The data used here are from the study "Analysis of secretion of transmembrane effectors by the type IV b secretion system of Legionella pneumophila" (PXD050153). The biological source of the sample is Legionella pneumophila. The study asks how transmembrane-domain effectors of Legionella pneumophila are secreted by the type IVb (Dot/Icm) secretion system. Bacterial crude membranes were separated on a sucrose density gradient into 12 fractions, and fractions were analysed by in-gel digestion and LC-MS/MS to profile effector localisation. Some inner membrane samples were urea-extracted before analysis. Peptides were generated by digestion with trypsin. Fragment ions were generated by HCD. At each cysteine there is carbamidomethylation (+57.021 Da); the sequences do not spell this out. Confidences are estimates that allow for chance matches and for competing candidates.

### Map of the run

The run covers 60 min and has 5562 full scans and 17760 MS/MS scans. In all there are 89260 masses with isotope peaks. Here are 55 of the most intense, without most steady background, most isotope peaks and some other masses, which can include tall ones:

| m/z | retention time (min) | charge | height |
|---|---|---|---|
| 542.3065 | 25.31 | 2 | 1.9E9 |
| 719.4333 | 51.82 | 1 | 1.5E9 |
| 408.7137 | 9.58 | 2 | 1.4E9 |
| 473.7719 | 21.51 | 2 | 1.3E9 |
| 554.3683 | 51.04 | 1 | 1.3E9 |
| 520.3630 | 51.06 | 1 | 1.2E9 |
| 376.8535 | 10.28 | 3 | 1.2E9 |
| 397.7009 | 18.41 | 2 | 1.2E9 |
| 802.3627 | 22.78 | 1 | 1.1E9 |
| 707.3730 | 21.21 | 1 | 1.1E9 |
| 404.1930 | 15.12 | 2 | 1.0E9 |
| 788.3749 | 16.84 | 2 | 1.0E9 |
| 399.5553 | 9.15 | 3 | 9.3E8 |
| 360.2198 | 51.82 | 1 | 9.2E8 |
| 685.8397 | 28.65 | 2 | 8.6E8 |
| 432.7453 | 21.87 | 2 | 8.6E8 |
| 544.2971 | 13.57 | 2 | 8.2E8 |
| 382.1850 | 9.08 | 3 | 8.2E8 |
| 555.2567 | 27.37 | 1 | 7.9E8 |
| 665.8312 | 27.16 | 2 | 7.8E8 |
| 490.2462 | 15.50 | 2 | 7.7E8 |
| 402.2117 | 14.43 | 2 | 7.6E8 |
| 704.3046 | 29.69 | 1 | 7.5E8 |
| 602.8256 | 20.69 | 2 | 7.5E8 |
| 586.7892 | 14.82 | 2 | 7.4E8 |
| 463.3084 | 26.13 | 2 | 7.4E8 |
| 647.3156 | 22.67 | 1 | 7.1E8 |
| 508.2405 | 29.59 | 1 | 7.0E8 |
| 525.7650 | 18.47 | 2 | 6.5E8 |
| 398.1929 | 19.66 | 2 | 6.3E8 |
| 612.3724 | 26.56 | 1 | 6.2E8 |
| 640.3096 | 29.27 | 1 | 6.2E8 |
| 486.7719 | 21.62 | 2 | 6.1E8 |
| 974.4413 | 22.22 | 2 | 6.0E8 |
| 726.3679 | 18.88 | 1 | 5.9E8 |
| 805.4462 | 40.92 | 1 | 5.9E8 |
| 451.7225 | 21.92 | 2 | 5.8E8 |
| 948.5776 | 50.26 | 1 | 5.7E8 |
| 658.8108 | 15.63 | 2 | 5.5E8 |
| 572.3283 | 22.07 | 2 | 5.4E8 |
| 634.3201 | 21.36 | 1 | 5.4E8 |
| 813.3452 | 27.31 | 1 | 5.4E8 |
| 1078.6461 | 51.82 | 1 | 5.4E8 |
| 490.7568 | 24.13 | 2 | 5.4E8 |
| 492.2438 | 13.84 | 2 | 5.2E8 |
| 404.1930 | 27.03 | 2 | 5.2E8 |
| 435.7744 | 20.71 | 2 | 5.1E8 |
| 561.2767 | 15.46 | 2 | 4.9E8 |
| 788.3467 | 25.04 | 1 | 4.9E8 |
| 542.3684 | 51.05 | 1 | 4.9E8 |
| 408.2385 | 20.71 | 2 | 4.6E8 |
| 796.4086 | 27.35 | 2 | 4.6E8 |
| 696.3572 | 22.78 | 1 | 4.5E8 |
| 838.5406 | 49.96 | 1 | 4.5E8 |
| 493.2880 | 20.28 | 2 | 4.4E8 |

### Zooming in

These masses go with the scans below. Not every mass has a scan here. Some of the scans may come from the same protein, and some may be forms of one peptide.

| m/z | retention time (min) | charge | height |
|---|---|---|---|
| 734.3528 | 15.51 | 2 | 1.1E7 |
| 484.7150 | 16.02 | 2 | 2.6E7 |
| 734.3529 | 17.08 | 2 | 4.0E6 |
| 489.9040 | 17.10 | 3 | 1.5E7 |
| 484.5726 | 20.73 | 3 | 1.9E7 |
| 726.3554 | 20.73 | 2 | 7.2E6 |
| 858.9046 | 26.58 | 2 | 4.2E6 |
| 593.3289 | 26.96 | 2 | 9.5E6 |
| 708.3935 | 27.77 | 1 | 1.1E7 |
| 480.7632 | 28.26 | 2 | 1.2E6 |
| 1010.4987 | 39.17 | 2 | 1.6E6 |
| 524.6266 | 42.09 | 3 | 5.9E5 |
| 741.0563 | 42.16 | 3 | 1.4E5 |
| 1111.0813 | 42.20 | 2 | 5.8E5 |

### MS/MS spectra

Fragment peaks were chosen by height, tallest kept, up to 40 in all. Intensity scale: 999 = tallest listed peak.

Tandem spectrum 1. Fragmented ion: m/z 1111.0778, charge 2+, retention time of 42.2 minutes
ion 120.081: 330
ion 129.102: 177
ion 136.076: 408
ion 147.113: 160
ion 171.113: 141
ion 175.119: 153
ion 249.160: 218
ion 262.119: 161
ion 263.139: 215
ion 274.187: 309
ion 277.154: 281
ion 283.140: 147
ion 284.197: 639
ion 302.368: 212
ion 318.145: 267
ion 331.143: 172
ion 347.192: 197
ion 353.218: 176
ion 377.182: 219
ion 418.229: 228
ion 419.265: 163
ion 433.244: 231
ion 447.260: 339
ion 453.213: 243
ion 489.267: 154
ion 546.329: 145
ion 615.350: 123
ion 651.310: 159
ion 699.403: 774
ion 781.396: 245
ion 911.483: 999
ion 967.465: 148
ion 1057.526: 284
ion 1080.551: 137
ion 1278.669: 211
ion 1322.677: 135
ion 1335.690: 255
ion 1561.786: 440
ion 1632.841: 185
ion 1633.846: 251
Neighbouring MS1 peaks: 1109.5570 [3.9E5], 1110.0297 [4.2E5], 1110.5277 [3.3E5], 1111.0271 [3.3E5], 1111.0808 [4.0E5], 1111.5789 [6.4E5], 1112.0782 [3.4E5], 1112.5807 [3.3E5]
Peptide call: GLIYVNPEGPNGVPDPLAAAEK
Match probability: 99%
From: Catalase-peroxidase 2 (katG2, Q9WXB9)
Ion assignments:
147.11,y(1)
347.19,y(3)
418.23,y(4)
489.27,y(5)
699.40,y(7)
911.48,y(9)
1278.67,y(13)
1335.69,y(14)
1561.79,y(16)
781.40,y(16) 2+
171.11,b(2)
284.20,b(3)
447.26,b(4)
546.33,b(5)
129.10,y(1)-H2O
419.27,a(4)
249.16,int. IY-CO
263.14,int. YV
277.15,int. IY
353.22,int. PLAA
377.18,int. YVN
136.08,immonium Y

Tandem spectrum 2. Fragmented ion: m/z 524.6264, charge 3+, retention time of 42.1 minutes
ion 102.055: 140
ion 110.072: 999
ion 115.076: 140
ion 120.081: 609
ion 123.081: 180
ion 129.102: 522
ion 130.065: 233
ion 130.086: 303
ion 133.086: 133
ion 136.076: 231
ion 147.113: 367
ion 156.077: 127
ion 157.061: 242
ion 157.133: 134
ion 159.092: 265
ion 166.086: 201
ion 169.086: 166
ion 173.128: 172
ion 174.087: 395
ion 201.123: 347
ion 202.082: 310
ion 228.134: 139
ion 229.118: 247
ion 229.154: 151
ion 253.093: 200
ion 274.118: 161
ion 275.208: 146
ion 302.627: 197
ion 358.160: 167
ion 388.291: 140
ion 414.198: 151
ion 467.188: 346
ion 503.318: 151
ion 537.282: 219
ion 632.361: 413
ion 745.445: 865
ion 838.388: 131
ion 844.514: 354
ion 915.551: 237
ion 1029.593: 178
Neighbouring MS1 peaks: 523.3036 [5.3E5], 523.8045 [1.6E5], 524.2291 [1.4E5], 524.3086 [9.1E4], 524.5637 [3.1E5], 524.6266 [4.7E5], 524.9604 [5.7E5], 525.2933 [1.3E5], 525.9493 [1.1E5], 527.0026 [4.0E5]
Peptide call: NSLDLNAVIEDLKK
Match probability: 99%
From: Catalase-peroxidase 2 (katG2, Q9WXB9)
Ion assignments:
147.11,y(1)
275.21,y(2)
388.29,y(3)
503.32,y(4)
632.36,y(5)
745.45,y(6)
844.51,y(7)
915.55,y(8)
1029.59,y(9)
202.08,b(2)
129.10,y(1)-H2O
130.09,y(1)-NH3
174.09,a(2)
358.16,int. IED
414.20,int. DLNA
102.06,immonium E

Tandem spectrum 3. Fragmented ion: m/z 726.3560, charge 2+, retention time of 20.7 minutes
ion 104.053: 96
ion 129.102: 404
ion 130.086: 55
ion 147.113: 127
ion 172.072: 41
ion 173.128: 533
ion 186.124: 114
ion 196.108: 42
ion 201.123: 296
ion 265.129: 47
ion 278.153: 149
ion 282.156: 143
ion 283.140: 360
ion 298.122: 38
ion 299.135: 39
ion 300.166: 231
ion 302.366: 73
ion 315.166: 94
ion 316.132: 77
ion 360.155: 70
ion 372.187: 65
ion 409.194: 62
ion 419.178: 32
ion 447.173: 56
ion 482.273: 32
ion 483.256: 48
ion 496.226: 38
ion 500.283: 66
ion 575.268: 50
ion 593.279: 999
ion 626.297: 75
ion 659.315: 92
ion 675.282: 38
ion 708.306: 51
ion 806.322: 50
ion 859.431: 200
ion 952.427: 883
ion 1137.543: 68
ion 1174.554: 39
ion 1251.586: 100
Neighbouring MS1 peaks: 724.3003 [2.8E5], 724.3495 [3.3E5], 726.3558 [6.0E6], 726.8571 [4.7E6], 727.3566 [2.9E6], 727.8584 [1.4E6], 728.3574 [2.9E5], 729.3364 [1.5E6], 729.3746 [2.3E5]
Peptide call: TVNGKPFDPSMMK
Match probability: 99%
From: DUF945 domain-containing protein (JBJ86_08235, A0AAN5T1A0)
Ion assignments:
147.11,y(1)
278.15,y(2)
409.19,y(3)
496.23,y(4)
593.28,y(5)
708.31,y(6)
952.43,y(8)
1137.54,y(10)
1251.59,y(11)
626.30,y(11) 2+
201.12,b(2)
315.17,b(3)
372.19,b(4)
500.28,b(5)
859.43,b(8)
1174.55,b(11)
129.10,y(1)-H2O
130.09,y(1)-NH3
575.27,y(5)-H2O
482.27,b(5)-H2O
483.26,b(5)-NH3
173.13,a(2)
172.07,int. NG
186.12,int. GK
298.12,int. PSM-H2O
300.17,int. NGK
316.13,int. PSM
360.16,int. PFD
447.17,int. PSMM
675.28,int. PFDPSM
104.05,immonium M

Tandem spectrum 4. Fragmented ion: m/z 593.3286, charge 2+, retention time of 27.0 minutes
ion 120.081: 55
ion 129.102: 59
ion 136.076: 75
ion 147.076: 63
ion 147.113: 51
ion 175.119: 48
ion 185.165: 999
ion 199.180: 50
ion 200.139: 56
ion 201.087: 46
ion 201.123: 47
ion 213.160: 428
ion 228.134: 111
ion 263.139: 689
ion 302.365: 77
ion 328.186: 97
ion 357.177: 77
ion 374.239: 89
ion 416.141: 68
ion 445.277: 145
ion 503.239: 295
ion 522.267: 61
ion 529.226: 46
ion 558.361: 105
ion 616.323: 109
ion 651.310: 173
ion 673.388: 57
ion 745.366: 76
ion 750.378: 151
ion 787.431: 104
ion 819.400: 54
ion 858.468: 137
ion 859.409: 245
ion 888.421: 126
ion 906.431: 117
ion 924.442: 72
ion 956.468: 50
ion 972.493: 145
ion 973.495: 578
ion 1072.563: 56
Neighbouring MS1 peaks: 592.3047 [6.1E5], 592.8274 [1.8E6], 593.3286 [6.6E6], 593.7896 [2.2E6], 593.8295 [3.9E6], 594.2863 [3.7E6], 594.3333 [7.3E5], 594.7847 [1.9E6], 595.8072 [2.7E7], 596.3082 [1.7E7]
Peptide call: LVDANDIANLK
Match probability: 99%
From: Catalase-peroxidase 2 (katG2, Q9WXB9)
Ion assignments:
147.11,y(1)
374.24,y(3)
445.28,y(4)
558.36,y(5)
673.39,y(6)
787.43,y(7)
858.47,y(8)
973.50,y(9)
1072.56,y(10)
213.16,b(2)
328.19,b(3)
129.10,y(1)-H2O
956.47,y(9)-NH3
185.17,a(2)
200.14,int. NL-CO
228.13,int. NL
416.14,int. DAND

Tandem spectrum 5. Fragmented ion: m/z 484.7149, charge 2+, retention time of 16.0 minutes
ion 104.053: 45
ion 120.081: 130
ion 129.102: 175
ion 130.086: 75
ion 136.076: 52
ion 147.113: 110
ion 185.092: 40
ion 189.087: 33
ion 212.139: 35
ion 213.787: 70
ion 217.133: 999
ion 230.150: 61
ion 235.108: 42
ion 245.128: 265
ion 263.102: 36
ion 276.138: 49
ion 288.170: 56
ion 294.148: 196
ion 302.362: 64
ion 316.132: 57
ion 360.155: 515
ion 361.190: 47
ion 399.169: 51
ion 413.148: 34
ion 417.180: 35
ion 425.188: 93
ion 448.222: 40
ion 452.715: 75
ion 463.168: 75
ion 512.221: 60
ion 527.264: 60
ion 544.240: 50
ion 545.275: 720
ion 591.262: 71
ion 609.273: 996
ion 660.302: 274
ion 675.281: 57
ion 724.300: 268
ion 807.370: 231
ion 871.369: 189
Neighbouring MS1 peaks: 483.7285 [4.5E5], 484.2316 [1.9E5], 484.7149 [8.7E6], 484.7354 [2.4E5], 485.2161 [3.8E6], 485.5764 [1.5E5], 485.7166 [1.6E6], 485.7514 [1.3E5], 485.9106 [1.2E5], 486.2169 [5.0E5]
Peptide call: PFDPSMM[Oxidation]K
Match probability: 99%
From: DUF945 domain-containing protein (JBJ86_08235, A0AAN5T1A0)
Ion assignments:
147.11,y(1)
294.15,y(2)
425.19,y(3)
512.22,y(4)
609.27,y(5)
724.30,y(6)
871.37,y(7)
245.13,b(2)
360.16,b(3)
544.24,b(5)
675.28,b(6)
129.10,y(1)-H2O
130.09,y(1)-NH3
230.15,y(2)-CH4SO
276.14,y(2)-H2O
361.19,y(3)-CH4SO
448.22,y(4)-CH4SO
545.28,y(5)-CH4SO
591.26,y(5)-H2O
660.30,y(6)-CH4SO
807.37,y(7)-CH4SO
217.13,a(2)
452.72,prec-CH4SO 2+
185.09,int. PS
235.11,int. FD-CO
263.10,int. FD
316.13,int. PSM
463.17,int. PSMM[Oxidation]
104.05,immonium M
120.08,immonium F

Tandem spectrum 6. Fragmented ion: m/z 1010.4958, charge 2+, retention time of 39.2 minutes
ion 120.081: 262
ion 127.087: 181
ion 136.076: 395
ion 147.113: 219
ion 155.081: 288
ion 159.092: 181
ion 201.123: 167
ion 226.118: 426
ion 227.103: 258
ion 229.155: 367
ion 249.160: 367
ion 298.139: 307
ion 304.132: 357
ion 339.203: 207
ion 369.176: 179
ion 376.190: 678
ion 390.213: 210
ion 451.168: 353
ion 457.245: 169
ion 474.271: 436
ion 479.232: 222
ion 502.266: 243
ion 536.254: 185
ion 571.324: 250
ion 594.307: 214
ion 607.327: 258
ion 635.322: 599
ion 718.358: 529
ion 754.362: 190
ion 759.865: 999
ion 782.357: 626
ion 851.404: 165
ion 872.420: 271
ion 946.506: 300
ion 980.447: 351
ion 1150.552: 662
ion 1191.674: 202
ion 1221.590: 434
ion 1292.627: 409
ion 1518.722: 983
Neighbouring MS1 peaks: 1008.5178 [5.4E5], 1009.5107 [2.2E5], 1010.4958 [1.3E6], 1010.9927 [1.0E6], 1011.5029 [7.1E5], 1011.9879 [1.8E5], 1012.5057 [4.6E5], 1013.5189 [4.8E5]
Peptide call: YLGPAPEAAGIEEQGFGWK
Match probability: 99%
From: Catalase-peroxidase 2 (katG2, Q9WXB9)
Ion assignments:
147.11,y(1)
390.21,y(3)
594.31,y(5)
851.40,y(7)
980.45,y(8)
1150.55,y(10)
1221.59,y(11)
1292.63,y(12)
1518.72,y(14)
759.87,y(14) 2+
872.42,y(17) 2+
502.27,b(5)
249.16,a(2)
474.27,a(5)
127.09,int. GP-CO
155.08,int. GP
226.12,int. GPA
227.10,int. PE
298.14,int. APE
339.20,int. LGPA
369.18,int. APEA
120.08,immonium F
136.08,immonium Y
159.09,immonium W

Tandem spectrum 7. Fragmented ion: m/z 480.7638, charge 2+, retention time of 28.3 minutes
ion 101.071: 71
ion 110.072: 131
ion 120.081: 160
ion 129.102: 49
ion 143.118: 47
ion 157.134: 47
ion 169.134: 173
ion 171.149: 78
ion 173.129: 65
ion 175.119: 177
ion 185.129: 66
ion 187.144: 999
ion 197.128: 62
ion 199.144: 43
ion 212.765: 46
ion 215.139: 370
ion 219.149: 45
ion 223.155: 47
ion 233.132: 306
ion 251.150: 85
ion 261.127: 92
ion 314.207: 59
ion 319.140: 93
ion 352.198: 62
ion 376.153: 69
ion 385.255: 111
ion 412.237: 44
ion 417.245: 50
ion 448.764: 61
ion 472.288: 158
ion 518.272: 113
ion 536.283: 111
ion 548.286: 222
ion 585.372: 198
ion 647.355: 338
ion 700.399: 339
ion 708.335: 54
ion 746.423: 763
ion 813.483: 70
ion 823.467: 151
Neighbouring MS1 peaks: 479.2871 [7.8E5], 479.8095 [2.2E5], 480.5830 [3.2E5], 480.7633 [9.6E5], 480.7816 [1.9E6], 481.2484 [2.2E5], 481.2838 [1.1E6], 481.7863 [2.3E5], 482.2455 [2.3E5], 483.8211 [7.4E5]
Peptide call: M[Oxidation]LDLSPLR
Match probability: 99%
From: Catalase-peroxidase 2 (katG2, Q9WXB9)
Ion assignments:
175.12,y(1)
385.26,y(3)
472.29,y(4)
585.37,y(5)
700.40,y(6)
813.48,y(7)
261.13,b(2)
376.15,b(3)
197.13,b(2)-CH4SO
233.13,a(2)
448.76,prec-CH4SO 2+
Likely interfering peptide: TIVVMIER (2+, m/z 480.78): b(2) 215.14, b(3) 314.21, y(3) 417.25, y(4) 548.29, y(5) 647.36, y(6) 746.42

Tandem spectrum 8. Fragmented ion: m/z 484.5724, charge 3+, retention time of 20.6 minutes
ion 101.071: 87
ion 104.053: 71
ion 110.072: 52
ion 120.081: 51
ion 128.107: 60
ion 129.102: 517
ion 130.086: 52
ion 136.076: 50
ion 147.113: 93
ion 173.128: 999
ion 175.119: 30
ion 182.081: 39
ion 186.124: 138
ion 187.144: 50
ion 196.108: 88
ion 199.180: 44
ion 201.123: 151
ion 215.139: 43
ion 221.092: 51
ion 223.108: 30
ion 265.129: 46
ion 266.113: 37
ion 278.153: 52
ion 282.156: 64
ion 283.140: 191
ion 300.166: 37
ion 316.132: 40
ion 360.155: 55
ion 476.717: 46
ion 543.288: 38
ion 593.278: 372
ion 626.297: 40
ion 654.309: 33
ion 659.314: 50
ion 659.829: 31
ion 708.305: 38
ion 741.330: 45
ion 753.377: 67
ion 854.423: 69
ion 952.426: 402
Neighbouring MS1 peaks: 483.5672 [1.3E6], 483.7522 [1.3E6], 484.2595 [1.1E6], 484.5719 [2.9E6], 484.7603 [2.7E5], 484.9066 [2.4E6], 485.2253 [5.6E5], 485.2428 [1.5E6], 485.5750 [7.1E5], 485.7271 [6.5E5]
Same neutral mass as scan 3, in a different charge state and at about the same time. Recurring here: that scan's b(2), y(1), y(2), y(5), y(6), y(8) and y(11) 2+.
Peptide call: TVNGKPFDPSMMK
Match probability: 99%
From: DUF945 domain-containing protein (JBJ86_08235, A0AAN5T1A0)
Ion assignments:
147.11,y(1)
278.15,y(2)
593.28,y(5)
708.31,y(6)
952.43,y(8)
476.72,y(8) 2+
626.30,y(11) 2+
201.12,b(2)
129.10,y(1)-H2O
130.09,y(1)-NH3
173.13,a(2)
186.12,int. GK
300.17,int. NGK
316.13,int. PSM
360.16,int. PFD
104.05,immonium M
120.08,immonium F

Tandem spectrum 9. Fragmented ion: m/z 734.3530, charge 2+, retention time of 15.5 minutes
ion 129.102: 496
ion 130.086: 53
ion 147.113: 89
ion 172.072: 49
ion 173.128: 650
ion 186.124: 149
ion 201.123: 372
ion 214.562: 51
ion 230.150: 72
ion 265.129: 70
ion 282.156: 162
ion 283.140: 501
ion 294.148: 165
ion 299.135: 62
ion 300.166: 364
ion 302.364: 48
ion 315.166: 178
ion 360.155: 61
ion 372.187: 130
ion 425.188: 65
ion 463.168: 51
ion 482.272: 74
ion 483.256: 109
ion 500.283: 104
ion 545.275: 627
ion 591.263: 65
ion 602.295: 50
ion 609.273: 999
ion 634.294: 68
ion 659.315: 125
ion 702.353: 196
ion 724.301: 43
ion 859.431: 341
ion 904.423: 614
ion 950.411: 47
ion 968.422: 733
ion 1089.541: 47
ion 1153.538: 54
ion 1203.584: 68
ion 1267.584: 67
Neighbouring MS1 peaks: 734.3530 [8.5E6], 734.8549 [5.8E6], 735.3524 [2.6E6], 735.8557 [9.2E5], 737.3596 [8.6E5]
Compared with scan 3, this peptide measures about 15.99 Da heavier. Shared peaks include scan 3's b(2), b(3), b(4), b(5), b(8) and y(1). Moved by the same mass: that scan's y(2) to 294.15, y(3) to 425.19, y(5) to 609.27, y(6) to 724.30, y(8) to 968.42.
Peptide call: TVNGKPFDPSMM[Oxidation]K
Match probability: 95%
From: DUF945 domain-containing protein (JBJ86_08235, A0AAN5T1A0)
Ion assignments:
147.11,y(1)
294.15,y(2)
425.19,y(3)
609.27,y(5)
724.30,y(6)
968.42,y(8)
1153.54,y(10)
1267.58,y(11)
634.29,y(11) 2+
201.12,b(2)
315.17,b(3)
372.19,b(4)
500.28,b(5)
859.43,b(8)
129.10,y(1)-H2O
130.09,y(1)-NH3
230.15,y(2)-CH4SO
545.28,y(5)-CH4SO
591.26,y(5)-H2O
904.42,y(8)-CH4SO
950.41,y(8)-H2O
1089.54,y(10)-CH4SO
1203.58,y(11)-CH4SO
602.30,y(11)-CH4SO 2+
482.27,b(5)-H2O
483.26,b(5)-NH3
173.13,a(2)
702.35,prec-CH4SO 2+
172.07,int. NG
186.12,int. GK
300.17,int. NGK
360.16,int. PFD
463.17,int. PSMM[Oxidation]

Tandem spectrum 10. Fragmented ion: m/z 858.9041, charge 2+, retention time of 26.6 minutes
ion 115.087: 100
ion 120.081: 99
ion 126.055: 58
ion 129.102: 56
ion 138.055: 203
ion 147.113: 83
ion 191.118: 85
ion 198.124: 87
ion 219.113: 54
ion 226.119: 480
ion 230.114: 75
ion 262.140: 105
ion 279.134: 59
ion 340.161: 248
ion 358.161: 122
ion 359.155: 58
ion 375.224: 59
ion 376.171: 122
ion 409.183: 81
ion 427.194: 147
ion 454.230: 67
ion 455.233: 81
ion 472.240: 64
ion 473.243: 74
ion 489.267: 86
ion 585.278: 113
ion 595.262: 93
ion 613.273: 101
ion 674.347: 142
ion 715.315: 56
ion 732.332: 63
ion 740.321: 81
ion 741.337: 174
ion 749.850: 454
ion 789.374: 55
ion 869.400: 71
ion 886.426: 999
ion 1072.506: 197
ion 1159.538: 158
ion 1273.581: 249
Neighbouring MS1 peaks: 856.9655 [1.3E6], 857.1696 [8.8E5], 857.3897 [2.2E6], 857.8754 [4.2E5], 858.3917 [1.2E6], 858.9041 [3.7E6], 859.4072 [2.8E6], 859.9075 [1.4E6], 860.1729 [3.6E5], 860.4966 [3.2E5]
Peptide call: FAPQNSWPDNANLDK
Match probability: 99%
From: Catalase-peroxidase 2 (katG2, Q9WXB9)
Ion assignments:
147.11,y(1)
262.14,y(2)
375.22,y(3)
489.27,y(4)
674.35,y(6)
789.37,y(7)
886.43,y(8)
1072.51,y(9)
1159.54,y(10)
1273.58,y(11)
749.85,y(13) 2+
219.11,b(2)
129.10,y(1)-H2O
472.24,y(4)-NH3
869.40,y(8)-NH3
741.34,y(13)-NH3 2+
427.19,b(4)-NH3
191.12,a(2)
198.12,int. PQ-CO
226.12,int. PQ
340.16,int. PQN
613.27,int. PQNSW
120.08,immonium F

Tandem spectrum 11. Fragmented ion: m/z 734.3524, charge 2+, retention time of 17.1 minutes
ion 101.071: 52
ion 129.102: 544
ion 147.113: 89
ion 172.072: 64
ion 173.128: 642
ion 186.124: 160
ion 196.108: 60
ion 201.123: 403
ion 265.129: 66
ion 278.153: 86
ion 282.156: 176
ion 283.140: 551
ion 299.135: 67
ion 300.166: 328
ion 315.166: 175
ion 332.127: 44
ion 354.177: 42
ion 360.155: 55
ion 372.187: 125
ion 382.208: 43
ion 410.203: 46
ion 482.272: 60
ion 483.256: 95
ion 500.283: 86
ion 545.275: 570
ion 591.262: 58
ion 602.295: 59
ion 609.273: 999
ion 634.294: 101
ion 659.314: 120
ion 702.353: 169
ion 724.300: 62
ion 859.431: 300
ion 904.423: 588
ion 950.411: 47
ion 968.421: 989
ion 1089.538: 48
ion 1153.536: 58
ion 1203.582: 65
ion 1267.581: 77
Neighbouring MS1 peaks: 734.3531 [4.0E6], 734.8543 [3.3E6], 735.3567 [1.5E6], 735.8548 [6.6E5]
The same precursor as scan 9, but 2 min later. A modification may sit on another residue here, which would move the fragments between the two sites. Recurring here: scan 9's b(8), y(1), y(5), y(6), y(8), y(10), y(11) and y(11) 2+.
Peptide call: TVNGKPFDPSM[Oxidation]MK
Match probability: 90%
Not ruled out: TVNGKPFDPSMM[Oxidation]K - 10%
Positional isomers that this scan does not fully resolve.
From: DUF945 domain-containing protein (JBJ86_08235, A0AAN5T1A0)
Ion assignments (best match):
147.11,y(1)
278.15,y(2)
609.27,y(5)
724.30,y(6)
968.42,y(8)
1153.54,y(10)
1267.58,y(11)
634.29,y(11) 2+
201.12,b(2)
315.17,b(3)
372.19,b(4)
500.28,b(5)
859.43,b(8)
129.10,y(1)-H2O
545.28,y(5)-CH4SO
591.26,y(5)-H2O
904.42,y(8)-CH4SO
950.41,y(8)-H2O
1089.54,y(10)-CH4SO
1203.58,y(11)-CH4SO
602.30,y(11)-CH4SO 2+
354.18,b(4)-H2O
482.27,b(5)-H2O
483.26,b(5)-NH3
173.13,a(2)
702.35,prec-CH4SO 2+
172.07,int. NG
186.12,int. GK
300.17,int. NGK
332.13,int. PSM[Oxidation]
360.16,int. PFD

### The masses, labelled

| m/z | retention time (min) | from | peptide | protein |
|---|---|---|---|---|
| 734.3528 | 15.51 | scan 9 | TVNGKPFDPSMM[Oxidation]K | DUF945 domain-containing protein (A0AAN5T1A0) |
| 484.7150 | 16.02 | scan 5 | PFDPSMM[Oxidation]K | DUF945 domain-containing protein (A0AAN5T1A0) |
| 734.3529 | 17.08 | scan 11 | TVNGKPFDPSM[Oxidation]MK (site uncertain) | DUF945 domain-containing protein (A0AAN5T1A0) |
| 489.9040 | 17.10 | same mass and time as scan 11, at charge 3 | TVNGKPFDPSM[Oxidation]MK (site uncertain) | DUF945 domain-containing protein (A0AAN5T1A0) |
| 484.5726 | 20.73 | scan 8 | TVNGKPFDPSMMK | DUF945 domain-containing protein (A0AAN5T1A0) |
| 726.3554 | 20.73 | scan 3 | TVNGKPFDPSMMK | DUF945 domain-containing protein (A0AAN5T1A0) |
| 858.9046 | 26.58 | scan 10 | FAPQNSWPDNANLDK | katG2 |
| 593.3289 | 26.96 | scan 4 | LVDANDIANLK | katG2 |
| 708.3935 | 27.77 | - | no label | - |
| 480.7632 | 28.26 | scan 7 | M[Oxidation]LDLSPLR | katG2 |
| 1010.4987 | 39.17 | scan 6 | YLGPAPEAAGIEEQGFGWK | katG2 |
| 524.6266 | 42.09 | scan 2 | NSLDLNAVIEDLKK | katG2 |
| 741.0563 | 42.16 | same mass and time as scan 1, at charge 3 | GLIYVNPEGPNGVPDPLAAAEK | katG2 |
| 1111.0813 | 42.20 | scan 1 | GLIYVNPEGPNGVPDPLAAAEK | katG2 |

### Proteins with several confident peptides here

- Scans 1, 2, 4, 6, 7 and 10: 6 peptides of Catalase-peroxidase 2 (katG2, Q9WXB9). These scans cover residues 42-49, 69-82, 129-143, 226-247, 283-301 and 450-460 of its 749 residues.
- Scans 3, 5, 8, 9 and 11: 2 peptides of DUF945 domain-containing protein (JBJ86_08235, A0AAN5T1A0). These scans cover residues 480-492 of its 494 residues.